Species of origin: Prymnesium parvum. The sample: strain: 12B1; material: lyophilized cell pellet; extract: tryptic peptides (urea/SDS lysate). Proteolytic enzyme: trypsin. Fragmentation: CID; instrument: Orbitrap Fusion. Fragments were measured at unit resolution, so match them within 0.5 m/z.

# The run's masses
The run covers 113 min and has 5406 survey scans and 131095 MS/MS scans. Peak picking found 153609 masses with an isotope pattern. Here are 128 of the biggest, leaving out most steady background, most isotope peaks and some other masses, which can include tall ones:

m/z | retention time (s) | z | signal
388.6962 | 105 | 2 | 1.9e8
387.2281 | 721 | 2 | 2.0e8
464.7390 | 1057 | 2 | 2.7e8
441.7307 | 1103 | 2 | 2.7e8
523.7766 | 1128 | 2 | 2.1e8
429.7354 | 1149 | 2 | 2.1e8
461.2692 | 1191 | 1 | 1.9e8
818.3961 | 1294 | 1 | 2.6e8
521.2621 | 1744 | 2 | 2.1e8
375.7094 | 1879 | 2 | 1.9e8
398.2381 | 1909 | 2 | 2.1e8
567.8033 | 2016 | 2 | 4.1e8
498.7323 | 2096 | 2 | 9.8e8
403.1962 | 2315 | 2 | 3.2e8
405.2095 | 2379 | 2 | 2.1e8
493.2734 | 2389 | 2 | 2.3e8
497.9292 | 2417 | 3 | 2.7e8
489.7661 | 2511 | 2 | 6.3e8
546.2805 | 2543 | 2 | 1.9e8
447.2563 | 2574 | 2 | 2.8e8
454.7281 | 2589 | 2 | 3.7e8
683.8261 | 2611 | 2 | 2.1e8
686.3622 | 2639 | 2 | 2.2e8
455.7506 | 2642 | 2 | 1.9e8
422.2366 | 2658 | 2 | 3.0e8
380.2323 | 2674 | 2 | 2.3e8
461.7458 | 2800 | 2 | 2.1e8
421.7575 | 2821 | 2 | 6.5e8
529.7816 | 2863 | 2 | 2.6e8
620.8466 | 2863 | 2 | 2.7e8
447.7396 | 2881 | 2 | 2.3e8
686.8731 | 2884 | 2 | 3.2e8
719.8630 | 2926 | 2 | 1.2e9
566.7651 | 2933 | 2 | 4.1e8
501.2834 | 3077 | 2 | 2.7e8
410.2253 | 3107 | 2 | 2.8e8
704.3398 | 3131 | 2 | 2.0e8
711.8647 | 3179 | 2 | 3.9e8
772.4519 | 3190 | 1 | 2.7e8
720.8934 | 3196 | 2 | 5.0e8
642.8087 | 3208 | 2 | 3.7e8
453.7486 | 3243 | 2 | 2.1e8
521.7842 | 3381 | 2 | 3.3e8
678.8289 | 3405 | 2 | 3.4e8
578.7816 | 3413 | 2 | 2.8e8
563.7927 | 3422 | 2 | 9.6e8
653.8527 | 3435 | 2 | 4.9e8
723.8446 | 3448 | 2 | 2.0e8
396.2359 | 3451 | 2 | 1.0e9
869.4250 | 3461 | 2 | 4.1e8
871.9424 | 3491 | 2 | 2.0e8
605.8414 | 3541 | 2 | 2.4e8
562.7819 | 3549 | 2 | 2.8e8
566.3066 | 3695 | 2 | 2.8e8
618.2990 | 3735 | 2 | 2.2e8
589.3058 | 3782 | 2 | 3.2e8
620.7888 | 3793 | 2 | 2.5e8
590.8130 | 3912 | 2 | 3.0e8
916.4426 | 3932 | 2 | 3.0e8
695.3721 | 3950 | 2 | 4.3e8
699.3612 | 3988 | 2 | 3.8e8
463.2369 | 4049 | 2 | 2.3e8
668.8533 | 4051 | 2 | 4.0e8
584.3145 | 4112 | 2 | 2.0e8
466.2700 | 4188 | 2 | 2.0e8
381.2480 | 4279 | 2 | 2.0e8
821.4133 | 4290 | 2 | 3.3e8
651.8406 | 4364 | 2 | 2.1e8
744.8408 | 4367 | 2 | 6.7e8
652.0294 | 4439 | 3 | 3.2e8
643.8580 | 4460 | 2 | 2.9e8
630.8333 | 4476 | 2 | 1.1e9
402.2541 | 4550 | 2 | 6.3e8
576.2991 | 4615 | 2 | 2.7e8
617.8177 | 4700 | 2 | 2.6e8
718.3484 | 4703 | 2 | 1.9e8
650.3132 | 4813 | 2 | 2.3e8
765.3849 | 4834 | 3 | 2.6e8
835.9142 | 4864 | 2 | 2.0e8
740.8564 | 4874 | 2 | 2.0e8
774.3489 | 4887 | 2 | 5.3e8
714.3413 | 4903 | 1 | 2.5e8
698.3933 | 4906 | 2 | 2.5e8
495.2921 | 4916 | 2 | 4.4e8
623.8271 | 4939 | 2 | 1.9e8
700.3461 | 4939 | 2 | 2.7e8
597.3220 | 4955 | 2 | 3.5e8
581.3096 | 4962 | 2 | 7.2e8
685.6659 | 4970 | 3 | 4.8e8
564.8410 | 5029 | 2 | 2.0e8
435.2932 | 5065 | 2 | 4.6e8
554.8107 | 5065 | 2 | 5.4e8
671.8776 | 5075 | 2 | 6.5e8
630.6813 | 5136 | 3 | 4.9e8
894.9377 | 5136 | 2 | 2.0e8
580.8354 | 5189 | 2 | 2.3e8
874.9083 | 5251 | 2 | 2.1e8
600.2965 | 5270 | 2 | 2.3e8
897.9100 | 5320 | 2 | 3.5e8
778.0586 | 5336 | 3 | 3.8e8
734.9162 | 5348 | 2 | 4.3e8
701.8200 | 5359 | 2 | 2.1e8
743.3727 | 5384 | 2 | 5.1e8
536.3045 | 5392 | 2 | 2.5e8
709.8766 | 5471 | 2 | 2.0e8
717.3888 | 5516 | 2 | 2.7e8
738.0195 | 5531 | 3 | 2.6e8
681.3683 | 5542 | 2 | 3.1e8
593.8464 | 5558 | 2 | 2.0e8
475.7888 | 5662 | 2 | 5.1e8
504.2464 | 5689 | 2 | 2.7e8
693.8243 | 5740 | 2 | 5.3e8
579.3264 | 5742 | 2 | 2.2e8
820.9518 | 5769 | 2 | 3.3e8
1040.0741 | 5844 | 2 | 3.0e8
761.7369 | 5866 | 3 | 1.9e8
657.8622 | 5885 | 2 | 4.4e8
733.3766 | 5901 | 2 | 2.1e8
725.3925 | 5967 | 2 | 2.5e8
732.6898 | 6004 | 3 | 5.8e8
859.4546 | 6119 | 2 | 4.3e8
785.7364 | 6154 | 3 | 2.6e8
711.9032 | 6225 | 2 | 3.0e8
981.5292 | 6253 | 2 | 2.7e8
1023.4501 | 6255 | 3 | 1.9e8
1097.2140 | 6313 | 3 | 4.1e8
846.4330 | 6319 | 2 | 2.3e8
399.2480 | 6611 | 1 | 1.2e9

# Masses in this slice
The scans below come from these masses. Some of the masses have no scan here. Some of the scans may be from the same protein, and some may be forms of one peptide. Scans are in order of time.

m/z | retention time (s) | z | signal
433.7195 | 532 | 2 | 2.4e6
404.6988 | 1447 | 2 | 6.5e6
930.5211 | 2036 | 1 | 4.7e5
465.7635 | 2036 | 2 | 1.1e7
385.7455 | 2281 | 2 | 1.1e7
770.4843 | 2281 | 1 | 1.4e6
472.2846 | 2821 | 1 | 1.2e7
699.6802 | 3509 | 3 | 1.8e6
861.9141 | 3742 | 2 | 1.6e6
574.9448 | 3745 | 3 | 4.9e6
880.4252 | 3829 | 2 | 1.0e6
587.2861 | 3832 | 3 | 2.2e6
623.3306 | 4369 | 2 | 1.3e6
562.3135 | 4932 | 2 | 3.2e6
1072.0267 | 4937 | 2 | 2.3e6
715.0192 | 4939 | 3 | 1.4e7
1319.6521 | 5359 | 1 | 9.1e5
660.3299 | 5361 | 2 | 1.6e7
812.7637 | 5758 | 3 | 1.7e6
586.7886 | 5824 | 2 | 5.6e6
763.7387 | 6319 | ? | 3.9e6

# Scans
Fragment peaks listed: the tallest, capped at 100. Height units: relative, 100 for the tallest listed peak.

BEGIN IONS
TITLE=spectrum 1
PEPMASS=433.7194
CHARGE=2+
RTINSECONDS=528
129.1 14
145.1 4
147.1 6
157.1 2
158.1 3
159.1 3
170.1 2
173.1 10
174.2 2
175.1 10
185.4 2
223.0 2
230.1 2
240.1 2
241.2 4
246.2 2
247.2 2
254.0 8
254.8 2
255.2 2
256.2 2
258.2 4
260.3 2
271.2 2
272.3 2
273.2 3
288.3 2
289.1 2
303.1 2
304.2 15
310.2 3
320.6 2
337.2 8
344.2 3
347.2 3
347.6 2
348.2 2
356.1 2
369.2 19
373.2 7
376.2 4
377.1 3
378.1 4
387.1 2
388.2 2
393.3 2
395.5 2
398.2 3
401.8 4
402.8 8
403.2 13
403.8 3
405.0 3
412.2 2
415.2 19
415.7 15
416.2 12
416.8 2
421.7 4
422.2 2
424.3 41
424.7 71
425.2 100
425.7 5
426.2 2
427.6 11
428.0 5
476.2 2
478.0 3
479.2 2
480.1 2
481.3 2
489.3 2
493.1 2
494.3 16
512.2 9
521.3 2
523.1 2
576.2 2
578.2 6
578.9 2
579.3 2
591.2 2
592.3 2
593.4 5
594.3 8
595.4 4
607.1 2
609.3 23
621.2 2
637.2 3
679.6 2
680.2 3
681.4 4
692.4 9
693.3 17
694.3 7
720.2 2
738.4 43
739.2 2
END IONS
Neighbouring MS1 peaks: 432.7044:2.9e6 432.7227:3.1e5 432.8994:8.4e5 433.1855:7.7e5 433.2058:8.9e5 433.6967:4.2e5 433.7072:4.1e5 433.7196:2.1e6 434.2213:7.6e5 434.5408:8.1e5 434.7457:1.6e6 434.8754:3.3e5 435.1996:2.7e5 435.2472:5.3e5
Annotation:
y1-NH3: 158.1
y1: 175.1
b2-H2O: 240.1
b2-NH3: 241.2
y2: 246.2
b2: 258.2
b3-NH3: 356.1
b3: 373.2
y3-NH3: 376.2
prec-H2O++: 424.7
y4: 494.3
y5: 609.3
b6: 692.4
y6: 738.4
What it could be:
1. KEDTFAR, 99%

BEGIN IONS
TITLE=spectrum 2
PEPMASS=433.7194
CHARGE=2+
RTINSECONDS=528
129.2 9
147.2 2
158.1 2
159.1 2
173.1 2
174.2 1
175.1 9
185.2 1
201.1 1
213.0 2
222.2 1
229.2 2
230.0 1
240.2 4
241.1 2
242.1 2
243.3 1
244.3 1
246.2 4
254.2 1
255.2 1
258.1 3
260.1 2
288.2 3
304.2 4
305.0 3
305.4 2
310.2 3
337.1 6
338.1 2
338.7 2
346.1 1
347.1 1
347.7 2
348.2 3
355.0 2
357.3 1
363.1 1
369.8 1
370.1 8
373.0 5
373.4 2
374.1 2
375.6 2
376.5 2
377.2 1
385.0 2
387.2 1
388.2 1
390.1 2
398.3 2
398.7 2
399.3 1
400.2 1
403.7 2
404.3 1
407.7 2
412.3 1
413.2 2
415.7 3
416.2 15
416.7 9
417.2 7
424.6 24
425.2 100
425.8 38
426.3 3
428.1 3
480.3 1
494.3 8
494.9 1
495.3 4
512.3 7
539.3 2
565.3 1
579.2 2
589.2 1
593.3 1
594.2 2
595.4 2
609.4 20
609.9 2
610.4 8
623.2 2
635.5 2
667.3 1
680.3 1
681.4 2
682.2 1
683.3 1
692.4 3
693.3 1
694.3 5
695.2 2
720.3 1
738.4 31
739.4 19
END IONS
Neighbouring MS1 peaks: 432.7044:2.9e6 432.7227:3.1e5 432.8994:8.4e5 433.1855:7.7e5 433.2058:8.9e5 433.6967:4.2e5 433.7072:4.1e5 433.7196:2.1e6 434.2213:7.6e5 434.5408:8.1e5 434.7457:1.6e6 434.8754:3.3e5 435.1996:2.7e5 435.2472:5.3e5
Same precursor as scan 1 and at about the same time. The peaks in common include that scan's b2, b6, y1, y2, y4, y5 and y6.
Annotation:
y1: 175.1
b2-H2O: 240.2
y2: 246.2
b2: 258.1
y6++: 370.1
prec-H2O++: 424.6
y4: 494.3
y5: 609.4
b6: 692.4
b6 iso1: 693.3
y6: 738.4
y6 iso1: 739.4
What it could be:
1. KEDTFAR, 90%

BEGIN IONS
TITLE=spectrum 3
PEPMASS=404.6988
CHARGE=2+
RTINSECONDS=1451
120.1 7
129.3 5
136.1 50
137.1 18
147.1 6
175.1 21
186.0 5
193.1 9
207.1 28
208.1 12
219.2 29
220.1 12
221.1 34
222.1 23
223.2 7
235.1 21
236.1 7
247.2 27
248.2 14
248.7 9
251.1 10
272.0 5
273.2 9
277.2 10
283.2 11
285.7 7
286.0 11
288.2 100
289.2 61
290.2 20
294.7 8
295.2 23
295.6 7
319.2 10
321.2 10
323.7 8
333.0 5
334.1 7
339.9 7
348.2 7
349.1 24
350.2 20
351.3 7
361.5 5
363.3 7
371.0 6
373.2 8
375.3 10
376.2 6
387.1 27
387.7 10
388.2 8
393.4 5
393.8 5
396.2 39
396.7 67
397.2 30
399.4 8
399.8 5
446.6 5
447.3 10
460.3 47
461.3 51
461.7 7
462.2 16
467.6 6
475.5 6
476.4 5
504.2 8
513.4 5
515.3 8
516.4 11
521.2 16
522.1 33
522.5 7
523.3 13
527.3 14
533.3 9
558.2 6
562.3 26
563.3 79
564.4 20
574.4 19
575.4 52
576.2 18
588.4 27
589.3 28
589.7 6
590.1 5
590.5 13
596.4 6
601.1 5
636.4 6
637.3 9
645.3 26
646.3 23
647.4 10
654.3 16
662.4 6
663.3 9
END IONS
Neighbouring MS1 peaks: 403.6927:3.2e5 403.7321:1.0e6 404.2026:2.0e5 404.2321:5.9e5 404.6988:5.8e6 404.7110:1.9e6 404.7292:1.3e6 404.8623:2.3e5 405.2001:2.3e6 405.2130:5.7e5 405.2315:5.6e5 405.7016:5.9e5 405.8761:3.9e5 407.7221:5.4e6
Annotation:
y1: 175.1
a2: 193.1
b2: 221.1
y2: 288.2
a3: 321.2
b3: 349.1
prec-NH3++: 396.7
y4: 460.3
b5-NH3: 504.2
b5: 521.2
y5: 588.4
y6: 645.3
What it could be:
1. YGQGDLR, 50%
2. none of these, 50%

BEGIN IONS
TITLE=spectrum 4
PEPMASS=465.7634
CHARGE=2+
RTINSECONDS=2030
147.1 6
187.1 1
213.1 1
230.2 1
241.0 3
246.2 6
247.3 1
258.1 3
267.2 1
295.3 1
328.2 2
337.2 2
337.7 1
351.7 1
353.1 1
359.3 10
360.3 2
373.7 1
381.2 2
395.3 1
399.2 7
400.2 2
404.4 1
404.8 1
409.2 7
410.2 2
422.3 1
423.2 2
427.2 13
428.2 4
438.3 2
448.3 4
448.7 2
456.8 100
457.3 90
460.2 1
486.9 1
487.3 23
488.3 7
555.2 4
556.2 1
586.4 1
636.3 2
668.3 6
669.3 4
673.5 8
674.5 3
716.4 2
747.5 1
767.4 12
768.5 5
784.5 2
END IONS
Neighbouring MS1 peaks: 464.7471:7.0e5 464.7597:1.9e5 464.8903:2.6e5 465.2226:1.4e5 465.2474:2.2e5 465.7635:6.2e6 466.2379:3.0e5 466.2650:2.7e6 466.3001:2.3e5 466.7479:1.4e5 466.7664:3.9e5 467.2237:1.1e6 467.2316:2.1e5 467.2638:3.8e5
Annotation:
y1: 147.1
b2-NH3: 241.0
y2: 246.2
b2: 258.1
y3: 359.3
y3 iso1: 360.3
b4-NH3: 427.2
b4-NH3 iso1: 428.2
prec-H2O++: 456.8
y4: 487.3
y4 iso1: 488.3
b5-NH3: 555.2
b5-NH3 iso1: 556.2
b6-NH3: 668.3
y6: 673.5
y6 iso1: 674.5
b7-NH3: 767.4
b7-NH3 iso1: 768.5
What it could be:
1. QESVQLVK, 99%

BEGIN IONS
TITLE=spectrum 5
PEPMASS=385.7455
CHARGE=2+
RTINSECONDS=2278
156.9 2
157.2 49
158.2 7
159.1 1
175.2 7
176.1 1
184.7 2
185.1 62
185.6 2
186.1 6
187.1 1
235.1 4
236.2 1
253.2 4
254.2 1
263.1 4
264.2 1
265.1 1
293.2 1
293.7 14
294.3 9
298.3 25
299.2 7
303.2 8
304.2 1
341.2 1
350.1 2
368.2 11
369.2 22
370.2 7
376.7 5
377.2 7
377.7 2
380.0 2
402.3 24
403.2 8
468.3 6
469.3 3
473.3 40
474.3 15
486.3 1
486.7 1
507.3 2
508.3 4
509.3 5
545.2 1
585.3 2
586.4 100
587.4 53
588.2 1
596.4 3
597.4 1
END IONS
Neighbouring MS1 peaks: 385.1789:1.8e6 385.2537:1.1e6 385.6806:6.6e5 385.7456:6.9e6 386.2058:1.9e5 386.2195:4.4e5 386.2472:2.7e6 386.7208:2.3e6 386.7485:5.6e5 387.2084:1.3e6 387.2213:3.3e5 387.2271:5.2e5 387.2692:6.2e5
Annotation:
a2: 157.2
y1: 175.2
b2: 185.1
y5++: 293.7
b3: 298.3
y2: 303.2
b4: 369.2
b4 iso1: 370.2
prec-H2O++: 376.7
y3: 402.3
y3 iso1: 403.2
b5: 468.3
y4: 473.3
y4 iso1: 474.3
y5: 586.4
b6: 596.4
b6 iso1: 597.4
What it could be:
1. AILAVQR, 99%

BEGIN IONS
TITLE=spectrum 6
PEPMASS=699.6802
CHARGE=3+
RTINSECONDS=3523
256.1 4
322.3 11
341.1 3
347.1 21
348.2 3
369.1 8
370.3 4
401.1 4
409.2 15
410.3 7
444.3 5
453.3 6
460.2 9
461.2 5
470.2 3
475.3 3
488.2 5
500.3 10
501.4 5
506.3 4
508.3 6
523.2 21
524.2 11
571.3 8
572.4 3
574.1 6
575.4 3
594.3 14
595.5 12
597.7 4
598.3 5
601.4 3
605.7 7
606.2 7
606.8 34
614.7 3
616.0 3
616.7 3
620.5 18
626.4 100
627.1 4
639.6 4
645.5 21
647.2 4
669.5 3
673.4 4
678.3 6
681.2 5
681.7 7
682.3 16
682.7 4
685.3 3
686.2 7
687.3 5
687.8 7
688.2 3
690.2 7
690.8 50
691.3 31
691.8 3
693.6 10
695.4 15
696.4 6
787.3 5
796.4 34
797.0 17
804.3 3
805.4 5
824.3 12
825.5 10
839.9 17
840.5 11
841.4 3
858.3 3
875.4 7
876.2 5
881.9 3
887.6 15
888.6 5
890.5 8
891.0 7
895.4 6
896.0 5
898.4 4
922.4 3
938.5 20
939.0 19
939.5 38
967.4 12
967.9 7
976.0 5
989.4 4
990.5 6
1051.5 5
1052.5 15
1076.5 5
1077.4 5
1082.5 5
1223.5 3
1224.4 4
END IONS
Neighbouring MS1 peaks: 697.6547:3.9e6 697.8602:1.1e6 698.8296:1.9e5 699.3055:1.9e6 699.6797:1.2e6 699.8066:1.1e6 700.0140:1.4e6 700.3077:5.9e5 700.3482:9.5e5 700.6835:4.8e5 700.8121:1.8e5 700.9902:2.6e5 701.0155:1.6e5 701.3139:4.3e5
Annotation:
b5-H2O: 488.2
b5: 506.3
y16+++: 594.3
y17+++: 626.4
b13-H2O++ or y18+++: 645.5
prec-H2O+++: 693.6
y14++: 796.4
y15++: 839.9
y7: 887.6
y7 iso1: 888.6
y16++: 890.5
y17++: 939.0
b11: 1082.5
What it could be:
1. YGPTSPAHAAEKPWTNLEK, 90%

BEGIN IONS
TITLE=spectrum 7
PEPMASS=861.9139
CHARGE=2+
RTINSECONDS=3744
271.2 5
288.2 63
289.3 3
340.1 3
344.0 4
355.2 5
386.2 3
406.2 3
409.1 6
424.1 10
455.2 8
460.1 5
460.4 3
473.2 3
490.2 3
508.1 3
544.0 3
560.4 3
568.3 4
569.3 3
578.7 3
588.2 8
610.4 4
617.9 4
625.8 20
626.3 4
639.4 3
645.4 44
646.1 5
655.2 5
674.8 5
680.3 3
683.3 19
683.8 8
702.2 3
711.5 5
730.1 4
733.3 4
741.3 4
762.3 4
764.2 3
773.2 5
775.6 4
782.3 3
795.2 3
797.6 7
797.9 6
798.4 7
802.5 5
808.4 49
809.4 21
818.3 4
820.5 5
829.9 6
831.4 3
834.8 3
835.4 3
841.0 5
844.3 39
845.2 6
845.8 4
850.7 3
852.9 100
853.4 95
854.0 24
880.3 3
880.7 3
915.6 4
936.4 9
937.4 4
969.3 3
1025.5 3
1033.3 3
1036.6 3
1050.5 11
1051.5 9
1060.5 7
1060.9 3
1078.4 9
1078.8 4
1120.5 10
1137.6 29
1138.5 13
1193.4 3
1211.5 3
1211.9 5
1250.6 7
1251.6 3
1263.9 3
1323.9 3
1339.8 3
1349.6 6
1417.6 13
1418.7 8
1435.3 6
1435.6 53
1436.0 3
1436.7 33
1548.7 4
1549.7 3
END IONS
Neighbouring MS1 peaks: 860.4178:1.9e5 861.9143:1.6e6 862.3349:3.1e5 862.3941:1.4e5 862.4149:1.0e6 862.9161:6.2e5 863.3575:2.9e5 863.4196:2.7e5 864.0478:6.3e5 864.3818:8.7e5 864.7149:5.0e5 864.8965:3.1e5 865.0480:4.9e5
Annotation:
y2-NH3: 271.2
y2: 288.2
b3-H2O: 340.1
y3-NH3: 386.2
b4-H2O: 455.2
b4: 473.2
b5-H2O: 568.3
y5: 588.2
y11++: 625.8
y6: 645.4
b6-H2O: 655.2
y12++: 683.3
y7: 808.4
y7 iso1: 809.4
prec-H2O++: 852.9
y8: 936.4
y8 iso1: 937.4
y9: 1050.5
y9 iso1: 1051.5
b9-H2O: 1060.5
b9: 1078.4
y10-NH3: 1120.5
y10: 1137.6
y10 iso1: 1138.5
y11: 1250.6
y11 iso1: 1251.6
b13-H2O: 1417.6
b13-H2O iso1: 1418.7
b13: 1435.6
b14: 1548.7
b14 iso1: 1549.7
What it could be:
1. ELDDLSNKYGQGDLR, 99%

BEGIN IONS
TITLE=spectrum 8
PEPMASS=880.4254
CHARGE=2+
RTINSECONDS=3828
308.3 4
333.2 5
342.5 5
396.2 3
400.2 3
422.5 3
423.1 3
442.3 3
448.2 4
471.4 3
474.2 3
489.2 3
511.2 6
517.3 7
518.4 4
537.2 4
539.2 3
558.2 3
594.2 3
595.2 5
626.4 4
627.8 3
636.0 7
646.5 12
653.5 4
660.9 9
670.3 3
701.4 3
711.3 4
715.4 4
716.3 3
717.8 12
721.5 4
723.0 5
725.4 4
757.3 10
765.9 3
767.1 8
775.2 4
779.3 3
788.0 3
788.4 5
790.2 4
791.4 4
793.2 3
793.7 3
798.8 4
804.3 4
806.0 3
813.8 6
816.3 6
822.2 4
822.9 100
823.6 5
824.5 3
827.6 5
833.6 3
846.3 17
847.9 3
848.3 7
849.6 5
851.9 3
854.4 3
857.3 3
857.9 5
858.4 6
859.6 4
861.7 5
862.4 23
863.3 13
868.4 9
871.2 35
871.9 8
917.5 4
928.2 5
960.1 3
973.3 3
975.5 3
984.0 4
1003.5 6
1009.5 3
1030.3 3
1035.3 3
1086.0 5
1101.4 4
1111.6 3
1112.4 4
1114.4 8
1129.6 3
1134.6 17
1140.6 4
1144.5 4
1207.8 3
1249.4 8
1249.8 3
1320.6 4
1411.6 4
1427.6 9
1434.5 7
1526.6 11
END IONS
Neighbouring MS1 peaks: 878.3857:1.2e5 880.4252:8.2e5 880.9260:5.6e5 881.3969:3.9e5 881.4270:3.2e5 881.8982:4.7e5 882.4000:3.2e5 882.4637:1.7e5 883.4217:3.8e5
Annotation:
y3: 333.2
b4-NH3: 423.1
b5: 511.2
y5: 517.3
b6: 626.4
y6: 646.5
y12++: 660.9
y13++: 717.8
b7: 757.3
y15++: 822.9
b8-NH3: 868.4
prec-H2O++: 871.2
y9: 1003.5
b10: 1114.4
y10: 1134.6
y12: 1320.6
b13: 1427.6
b14: 1526.6
What it could be:
1. DPLNADMKNDEIAVSK, 99%

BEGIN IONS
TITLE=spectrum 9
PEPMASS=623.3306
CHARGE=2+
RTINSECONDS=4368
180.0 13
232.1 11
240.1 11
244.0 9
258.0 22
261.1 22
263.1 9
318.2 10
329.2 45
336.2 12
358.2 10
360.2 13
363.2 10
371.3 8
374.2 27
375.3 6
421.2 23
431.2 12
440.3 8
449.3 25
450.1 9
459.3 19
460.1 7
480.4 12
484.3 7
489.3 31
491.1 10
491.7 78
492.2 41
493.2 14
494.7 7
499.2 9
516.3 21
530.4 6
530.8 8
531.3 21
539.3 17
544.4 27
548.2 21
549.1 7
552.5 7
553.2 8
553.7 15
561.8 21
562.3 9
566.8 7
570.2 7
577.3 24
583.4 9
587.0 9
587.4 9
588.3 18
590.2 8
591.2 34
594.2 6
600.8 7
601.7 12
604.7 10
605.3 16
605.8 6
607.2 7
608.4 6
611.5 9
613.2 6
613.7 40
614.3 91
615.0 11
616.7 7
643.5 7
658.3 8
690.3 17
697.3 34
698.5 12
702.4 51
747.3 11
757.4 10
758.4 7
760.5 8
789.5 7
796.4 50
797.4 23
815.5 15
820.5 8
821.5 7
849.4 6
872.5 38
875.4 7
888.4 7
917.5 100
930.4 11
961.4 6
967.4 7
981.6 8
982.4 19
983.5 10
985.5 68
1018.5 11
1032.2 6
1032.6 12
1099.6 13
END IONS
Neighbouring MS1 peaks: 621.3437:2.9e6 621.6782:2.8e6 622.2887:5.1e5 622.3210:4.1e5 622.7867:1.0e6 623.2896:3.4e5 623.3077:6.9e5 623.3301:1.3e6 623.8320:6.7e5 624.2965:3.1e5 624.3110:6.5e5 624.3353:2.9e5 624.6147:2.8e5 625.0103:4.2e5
Annotation:
y2: 232.1
b2: 261.1
y3: 360.2
b3: 374.2
b3 iso1: 375.3
b4: 431.2
y4: 489.3
a5: 516.3
b5: 544.4
y10++: 566.8
y5: 588.3
prec-H2O++: 614.3
b6: 658.3
y6: 702.4
b7: 757.4
y7: 815.5
y8: 872.5
y9: 985.5
What it could be:
1. LM[+15.9949]LGINVEQGR, 99%

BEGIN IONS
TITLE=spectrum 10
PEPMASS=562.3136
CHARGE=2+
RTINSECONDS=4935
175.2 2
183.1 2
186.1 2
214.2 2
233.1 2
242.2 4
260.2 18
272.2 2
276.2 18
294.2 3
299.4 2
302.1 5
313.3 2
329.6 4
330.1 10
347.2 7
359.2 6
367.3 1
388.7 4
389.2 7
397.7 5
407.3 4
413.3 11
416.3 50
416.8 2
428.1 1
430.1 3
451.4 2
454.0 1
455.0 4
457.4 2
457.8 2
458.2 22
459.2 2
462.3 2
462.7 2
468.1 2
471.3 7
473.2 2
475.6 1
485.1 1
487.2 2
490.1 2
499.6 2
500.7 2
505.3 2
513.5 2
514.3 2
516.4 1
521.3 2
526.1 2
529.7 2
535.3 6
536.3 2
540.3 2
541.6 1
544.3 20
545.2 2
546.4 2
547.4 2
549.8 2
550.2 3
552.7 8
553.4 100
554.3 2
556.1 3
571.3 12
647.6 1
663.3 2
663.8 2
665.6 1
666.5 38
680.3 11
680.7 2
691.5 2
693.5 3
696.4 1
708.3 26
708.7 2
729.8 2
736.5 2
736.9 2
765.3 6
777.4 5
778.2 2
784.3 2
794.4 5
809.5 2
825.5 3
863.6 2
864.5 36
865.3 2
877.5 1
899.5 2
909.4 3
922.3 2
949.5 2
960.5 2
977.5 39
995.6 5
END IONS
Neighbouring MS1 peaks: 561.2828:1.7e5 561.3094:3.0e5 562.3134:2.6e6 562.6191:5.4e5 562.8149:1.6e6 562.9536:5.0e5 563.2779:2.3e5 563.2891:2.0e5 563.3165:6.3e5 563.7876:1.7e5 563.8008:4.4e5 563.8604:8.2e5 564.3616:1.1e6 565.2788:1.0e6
Annotation:
y2-H2O: 242.2
y2: 260.2
a3: 302.1
b3: 330.1
y3: 359.2
y4: 416.3
a4: 430.1
b4: 458.2
b4 iso1: 459.2
y8++: 471.3
y5-H2O: 535.3
y5-H2O iso1: 536.3
b5: 571.3
y6: 666.5
a6: 680.3
b6: 708.3
b7: 765.3
y7-NH3: 777.4
y7-NH3 iso1: 778.2
y7: 794.4
b8: 864.5
a9: 949.5
b9: 977.5
y9-NH3: 995.6
What it could be:
1. [-17.0265]-QAFQLHGVLK, 99%

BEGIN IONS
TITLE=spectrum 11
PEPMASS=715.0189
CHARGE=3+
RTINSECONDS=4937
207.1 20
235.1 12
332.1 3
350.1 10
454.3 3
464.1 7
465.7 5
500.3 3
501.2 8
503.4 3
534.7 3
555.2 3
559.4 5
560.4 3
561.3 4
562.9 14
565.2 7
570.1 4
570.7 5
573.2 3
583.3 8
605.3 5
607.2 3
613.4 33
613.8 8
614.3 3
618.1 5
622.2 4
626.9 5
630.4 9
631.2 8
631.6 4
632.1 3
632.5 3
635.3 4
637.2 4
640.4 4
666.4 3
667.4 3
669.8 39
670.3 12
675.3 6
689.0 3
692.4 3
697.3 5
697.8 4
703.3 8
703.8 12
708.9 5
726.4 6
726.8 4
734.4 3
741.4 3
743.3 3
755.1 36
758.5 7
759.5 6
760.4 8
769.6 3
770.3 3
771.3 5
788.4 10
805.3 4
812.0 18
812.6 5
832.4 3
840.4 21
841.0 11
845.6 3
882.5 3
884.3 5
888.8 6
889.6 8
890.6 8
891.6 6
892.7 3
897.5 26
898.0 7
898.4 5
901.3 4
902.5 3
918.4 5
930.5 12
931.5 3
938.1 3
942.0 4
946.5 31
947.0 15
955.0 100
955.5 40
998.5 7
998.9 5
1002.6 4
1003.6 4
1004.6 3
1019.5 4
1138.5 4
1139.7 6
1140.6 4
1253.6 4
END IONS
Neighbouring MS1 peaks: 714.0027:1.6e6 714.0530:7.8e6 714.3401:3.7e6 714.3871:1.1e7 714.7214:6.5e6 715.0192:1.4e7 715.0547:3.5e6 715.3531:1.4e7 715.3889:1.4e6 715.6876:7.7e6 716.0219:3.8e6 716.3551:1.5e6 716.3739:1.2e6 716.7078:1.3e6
Annotation:
a2: 207.1
b2: 235.1
b3: 350.1
b4: 464.1
y10++: 562.9
y5: 605.3
y11++: 613.4
b6: 635.3
y12++: 669.8
b7: 692.4
y6: 734.4
y14++: 755.1
b8-NH3: 788.4
b8: 805.3
y15++: 812.0
y16++: 840.4
y17++: 897.5
b9: 918.4
y8: 930.5
y8 iso1: 931.5
y18-NH3++ or y18-H2O++: 946.5
y18++: 955.0
What it could be:
1. SFDNGNGIITGHPVEPLYGR, 99%

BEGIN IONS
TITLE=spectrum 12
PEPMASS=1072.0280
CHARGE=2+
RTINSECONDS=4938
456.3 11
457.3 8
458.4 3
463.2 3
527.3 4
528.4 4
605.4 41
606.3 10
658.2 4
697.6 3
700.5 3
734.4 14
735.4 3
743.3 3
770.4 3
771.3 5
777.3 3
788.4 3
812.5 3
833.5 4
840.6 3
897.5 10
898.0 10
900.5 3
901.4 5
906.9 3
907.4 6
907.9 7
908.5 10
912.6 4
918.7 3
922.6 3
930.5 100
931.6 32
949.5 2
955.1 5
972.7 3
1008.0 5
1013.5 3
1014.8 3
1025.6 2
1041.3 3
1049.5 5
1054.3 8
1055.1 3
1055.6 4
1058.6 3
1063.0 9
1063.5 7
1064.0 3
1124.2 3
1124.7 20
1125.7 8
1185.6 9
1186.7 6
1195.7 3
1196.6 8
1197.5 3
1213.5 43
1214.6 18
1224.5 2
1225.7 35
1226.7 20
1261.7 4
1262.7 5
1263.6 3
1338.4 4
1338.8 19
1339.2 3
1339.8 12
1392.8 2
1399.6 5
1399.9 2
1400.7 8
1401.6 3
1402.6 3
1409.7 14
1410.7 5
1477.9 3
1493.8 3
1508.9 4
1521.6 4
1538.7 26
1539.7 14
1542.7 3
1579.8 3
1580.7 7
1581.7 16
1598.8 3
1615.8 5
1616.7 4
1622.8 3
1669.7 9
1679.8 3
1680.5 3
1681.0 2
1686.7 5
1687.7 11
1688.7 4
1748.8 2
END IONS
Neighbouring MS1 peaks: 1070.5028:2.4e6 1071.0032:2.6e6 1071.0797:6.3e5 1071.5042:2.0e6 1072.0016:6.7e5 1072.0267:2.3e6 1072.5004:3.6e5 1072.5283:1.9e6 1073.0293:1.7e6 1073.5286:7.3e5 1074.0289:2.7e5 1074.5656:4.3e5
The same neutral mass as scan 11, in a different charge state and at about the same time. The peaks in common include that scan's y5, y6, y8 and y17++.
Annotation:
y5: 605.4
y5 iso1: 606.3
y6: 734.4
y6 iso1: 735.4
a8: 777.3
b8-NH3: 788.4
y7: 833.5
y17++: 897.5
b9-H2O: 900.5
b9-NH3: 901.4
y8-H2O: 912.6
y8: 930.5
y8 iso1: 931.6
b11-H2O: 1058.6
prec-H2O++: 1063.0
y10: 1124.7
y10 iso1: 1125.7
a12: 1185.6
b12-H2O: 1195.7
b12-NH3: 1196.6
b12-NH3 iso1: 1197.5
b12: 1213.5
b12 iso1: 1214.6
y11: 1225.7
y11 iso1: 1226.7
y12: 1338.8
b14-NH3: 1392.8
b14: 1409.7
b14 iso1: 1410.7
y14: 1508.9
b15: 1538.7
b15 iso1: 1539.7
b17: 1748.8
What it could be:
1. SFDNGNGIITGHPVEPLYGR, 99%

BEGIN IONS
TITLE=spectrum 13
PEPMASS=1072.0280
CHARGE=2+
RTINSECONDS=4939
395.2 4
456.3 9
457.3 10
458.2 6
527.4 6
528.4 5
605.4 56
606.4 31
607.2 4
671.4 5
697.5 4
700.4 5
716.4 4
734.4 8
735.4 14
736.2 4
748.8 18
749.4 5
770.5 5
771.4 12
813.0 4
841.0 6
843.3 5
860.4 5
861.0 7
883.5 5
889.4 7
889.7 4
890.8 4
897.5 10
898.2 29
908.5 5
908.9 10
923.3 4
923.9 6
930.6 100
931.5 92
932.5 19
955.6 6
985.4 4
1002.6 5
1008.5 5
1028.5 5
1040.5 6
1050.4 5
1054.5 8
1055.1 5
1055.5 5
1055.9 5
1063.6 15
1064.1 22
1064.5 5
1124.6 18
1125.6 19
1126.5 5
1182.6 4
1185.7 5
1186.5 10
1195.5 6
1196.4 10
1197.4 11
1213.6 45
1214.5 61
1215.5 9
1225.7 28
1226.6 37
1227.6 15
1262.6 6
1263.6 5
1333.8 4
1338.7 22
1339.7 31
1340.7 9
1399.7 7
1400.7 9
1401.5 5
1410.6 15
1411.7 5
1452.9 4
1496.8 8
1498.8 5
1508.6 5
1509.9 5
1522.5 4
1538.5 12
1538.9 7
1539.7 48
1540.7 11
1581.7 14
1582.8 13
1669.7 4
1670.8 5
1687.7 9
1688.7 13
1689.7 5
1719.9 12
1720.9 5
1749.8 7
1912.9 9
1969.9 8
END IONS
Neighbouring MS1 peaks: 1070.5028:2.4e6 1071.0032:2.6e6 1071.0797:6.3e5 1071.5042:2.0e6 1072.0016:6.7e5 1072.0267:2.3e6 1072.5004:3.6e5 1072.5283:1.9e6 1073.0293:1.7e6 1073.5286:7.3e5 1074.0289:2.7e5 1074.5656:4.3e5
Same precursor as scan 12 and at about the same time. The peaks in common include that scan's b12, y5, y6, y8, y10, y11, y12 and y17++.
Annotation:
y3: 395.2
y5: 605.4
y6-H2O: 716.4
y6: 734.4
y17++: 897.5
y8: 930.6
b10-NH3: 1002.6
y19++: 1028.5
y10: 1124.6
a12: 1185.7
b12-H2O: 1195.5
b12: 1213.6
y11: 1225.7
y12: 1338.7
What it could be:
1. SFDNGNGIITGHPVEPLYGR, 99%

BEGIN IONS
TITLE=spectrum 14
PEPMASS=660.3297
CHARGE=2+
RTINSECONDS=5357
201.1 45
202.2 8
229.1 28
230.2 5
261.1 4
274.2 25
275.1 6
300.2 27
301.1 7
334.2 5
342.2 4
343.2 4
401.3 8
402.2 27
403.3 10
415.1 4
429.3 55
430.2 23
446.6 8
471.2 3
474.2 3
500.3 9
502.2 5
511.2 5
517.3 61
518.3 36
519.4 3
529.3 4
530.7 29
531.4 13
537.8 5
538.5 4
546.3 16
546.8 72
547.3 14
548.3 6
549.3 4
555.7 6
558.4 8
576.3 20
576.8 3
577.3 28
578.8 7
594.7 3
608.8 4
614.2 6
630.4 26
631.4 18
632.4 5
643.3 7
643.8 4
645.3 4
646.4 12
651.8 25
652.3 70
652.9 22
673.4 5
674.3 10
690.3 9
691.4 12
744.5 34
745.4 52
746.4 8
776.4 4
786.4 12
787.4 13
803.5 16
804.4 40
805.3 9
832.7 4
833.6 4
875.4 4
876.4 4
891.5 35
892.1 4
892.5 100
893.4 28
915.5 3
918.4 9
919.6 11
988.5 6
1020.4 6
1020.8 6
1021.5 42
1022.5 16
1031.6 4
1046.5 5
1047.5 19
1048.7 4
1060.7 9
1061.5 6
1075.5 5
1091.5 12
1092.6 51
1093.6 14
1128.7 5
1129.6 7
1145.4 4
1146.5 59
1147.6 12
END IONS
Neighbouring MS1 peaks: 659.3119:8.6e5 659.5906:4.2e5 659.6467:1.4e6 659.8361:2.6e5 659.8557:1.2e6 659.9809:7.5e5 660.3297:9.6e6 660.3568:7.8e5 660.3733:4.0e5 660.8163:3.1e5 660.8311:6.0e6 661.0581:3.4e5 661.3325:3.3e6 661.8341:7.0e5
Annotation:
a2: 201.1
b2: 229.1
y2: 274.2
b3: 300.2
a4: 401.3
y3: 402.2
y3 iso1: 403.3
b4: 429.3
y4-NH3: 500.3
y4: 517.3
y9++: 546.8
b5-H2O: 558.4
b5: 576.3
y5: 630.4
b6-NH3: 673.4
b6: 690.3
y6: 744.5
b7-NH3: 786.4
b7: 803.5
y7: 891.5
b8: 918.4
b9: 1046.5
y9: 1091.5
What it could be:
1. DIAEFNLDQVR, 99%

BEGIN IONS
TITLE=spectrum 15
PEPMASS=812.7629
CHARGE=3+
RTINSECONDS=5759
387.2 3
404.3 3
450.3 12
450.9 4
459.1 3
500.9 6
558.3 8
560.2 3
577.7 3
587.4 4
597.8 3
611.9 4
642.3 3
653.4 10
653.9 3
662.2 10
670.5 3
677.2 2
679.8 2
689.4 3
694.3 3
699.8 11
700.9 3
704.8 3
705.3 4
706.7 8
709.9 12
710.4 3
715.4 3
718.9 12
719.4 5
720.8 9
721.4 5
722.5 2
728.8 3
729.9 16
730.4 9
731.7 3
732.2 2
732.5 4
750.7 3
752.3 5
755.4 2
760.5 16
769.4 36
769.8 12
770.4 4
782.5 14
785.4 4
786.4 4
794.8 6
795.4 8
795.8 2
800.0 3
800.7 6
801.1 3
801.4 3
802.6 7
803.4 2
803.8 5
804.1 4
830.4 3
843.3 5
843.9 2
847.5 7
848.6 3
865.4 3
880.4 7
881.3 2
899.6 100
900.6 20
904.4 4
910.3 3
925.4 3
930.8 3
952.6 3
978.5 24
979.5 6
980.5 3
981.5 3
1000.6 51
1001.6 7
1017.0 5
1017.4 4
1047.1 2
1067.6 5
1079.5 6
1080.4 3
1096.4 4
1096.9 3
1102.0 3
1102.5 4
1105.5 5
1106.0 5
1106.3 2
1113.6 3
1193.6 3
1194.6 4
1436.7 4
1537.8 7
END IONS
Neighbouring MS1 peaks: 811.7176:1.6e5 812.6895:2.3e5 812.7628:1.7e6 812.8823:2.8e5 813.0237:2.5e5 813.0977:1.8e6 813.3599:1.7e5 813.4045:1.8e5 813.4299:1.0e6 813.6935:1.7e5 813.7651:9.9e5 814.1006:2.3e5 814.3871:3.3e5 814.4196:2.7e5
Annotation:
y3: 387.2
y8++: 450.3
y5: 587.4
b10++: 611.9
b11-H2O++: 653.4
b11++: 662.2
b12-H2O++: 709.9
b12++: 718.9
y13++: 729.9
b6: 732.5
b13-H2O++: 760.5
b13++: 769.4
y7: 802.6
y7 iso1: 803.4
b7: 847.5
b7 iso1: 848.6
y8: 899.6
y8 iso1: 900.6
b8: 978.5
b8 iso1: 979.5
y9: 1000.6
y9 iso1: 1001.6
y19++: 1105.5
y10: 1113.6
b12: 1436.7
b13: 1537.8
What it could be:
1. LLVDKYDMPM[+15.9949]TLTPSQSIVLR, 99%

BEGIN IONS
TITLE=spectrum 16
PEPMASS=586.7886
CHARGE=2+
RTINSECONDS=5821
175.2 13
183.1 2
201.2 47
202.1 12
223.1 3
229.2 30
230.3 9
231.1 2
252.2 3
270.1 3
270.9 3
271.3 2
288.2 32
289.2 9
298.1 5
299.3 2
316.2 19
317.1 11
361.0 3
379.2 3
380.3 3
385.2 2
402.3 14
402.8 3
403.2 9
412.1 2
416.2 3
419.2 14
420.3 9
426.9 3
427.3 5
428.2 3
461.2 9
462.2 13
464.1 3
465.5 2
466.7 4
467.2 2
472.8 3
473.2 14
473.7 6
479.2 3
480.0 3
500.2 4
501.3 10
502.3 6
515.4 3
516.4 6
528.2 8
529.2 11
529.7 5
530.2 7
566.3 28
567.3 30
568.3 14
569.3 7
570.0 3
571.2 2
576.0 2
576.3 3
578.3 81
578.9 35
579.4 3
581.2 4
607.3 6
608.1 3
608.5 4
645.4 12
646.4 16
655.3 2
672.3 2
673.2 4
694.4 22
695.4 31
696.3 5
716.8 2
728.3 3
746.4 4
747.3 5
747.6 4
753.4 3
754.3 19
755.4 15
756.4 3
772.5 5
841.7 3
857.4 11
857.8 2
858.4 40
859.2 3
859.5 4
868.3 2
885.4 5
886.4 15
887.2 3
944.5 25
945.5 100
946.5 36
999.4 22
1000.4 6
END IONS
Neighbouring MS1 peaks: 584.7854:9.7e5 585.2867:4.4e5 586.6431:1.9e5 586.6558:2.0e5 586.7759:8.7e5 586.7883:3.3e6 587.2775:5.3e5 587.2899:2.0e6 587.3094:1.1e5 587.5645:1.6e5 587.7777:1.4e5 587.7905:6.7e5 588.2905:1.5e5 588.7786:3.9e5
Annotation:
y1: 175.2
a2: 201.2
b2: 229.2
y2: 288.2
b3-H2O: 298.1
b3: 316.2
y3-NH3: 402.3
y3: 419.2
b4-H2O: 461.2
b4: 479.2
y4: 566.3
prec-H2O++: 578.3
b5: 607.3
y5: 694.4
b6: 754.3
y6: 857.4
b7: 885.4
y7: 944.5
What it could be:
1. DLSYQFMLR, 99%

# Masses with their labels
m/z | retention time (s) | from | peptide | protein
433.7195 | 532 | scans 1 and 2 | KEDTFAR | Assimilatory sulfite reductase (ferredoxin) (A0AB34IV53)
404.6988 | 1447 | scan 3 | YGQGDLR (uncertain) | Assimilatory sulfite reductase (ferredoxin) (A0AB34IV53), if the peptide is right
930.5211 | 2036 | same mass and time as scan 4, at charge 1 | QESVQLVK | Assimilatory sulfite reductase (ferredoxin) (A0AB34IV53)
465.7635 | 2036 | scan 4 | QESVQLVK | Assimilatory sulfite reductase (ferredoxin) (A0AB34IV53)
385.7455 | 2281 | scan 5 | AILAVQR | Assimilatory sulfite reductase (ferredoxin) (A0AB34IV53)
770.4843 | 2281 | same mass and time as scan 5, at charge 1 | AILAVQR | Assimilatory sulfite reductase (ferredoxin) (A0AB34IV53)
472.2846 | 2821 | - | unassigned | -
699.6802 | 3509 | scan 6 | YGPTSPAHAAEKPWTNLEK | Assimilatory sulfite reductase (ferredoxin) (A0AB34IV53)
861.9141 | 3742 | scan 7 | ELDDLSNKYGQGDLR | Assimilatory sulfite reductase (ferredoxin) (A0AB34IV53)
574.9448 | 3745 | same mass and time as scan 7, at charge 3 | ELDDLSNKYGQGDLR | Assimilatory sulfite reductase (ferredoxin) (A0AB34IV53)
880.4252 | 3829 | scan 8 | DPLNADMKNDEIAVSK | Assimilatory sulfite reductase (ferredoxin) (A0AB34IV53)
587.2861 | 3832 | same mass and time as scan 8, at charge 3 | DPLNADMKNDEIAVSK | Assimilatory sulfite reductase (ferredoxin) (A0AB34IV53)
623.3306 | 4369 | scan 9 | LM[+15.9949]LGINVEQGR | Assimilatory sulfite reductase (ferredoxin) (A0AB34IV53)
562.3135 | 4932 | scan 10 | [-17.0265]-QAFQLHGVLK | Assimilatory sulfite reductase (ferredoxin) (A0AB34IV53)
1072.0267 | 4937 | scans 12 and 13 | SFDNGNGIITGHPVEPLYGR | Assimilatory sulfite reductase (ferredoxin) (A0AB34IV53)
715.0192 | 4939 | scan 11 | SFDNGNGIITGHPVEPLYGR | Assimilatory sulfite reductase (ferredoxin) (A0AB34IV53)
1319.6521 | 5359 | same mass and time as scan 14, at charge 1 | DIAEFNLDQVR | Assimilatory sulfite reductase (ferredoxin) (A0AB34IV53)
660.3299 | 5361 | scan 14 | DIAEFNLDQVR | Assimilatory sulfite reductase (ferredoxin) (A0AB34IV53)
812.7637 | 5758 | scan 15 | LLVDKYDMPM[+15.9949]TLTPSQSIVLR | Assimilatory sulfite reductase (ferredoxin) (A0AB34IV53)
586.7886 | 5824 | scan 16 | DLSYQFMLR | Assimilatory sulfite reductase (ferredoxin) (A0AB34IV53)
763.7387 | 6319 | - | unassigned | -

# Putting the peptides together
- Scans 1, 2, 4, 5, 6, 7, 8, 9, 10, 11, 12, 13, 14, 15 and 16: 12 peptides of Assimilatory sulfite reductase (ferredoxin) (AB1Y20_008650, A0AB34IV53). These scans cover residues 61-87, 95-110, 136-144, 159-173, 178-187, 268-298, 354-360, 379-385, 447-457 and 472-492 of its 720 residues. Scan 3 may belong here too.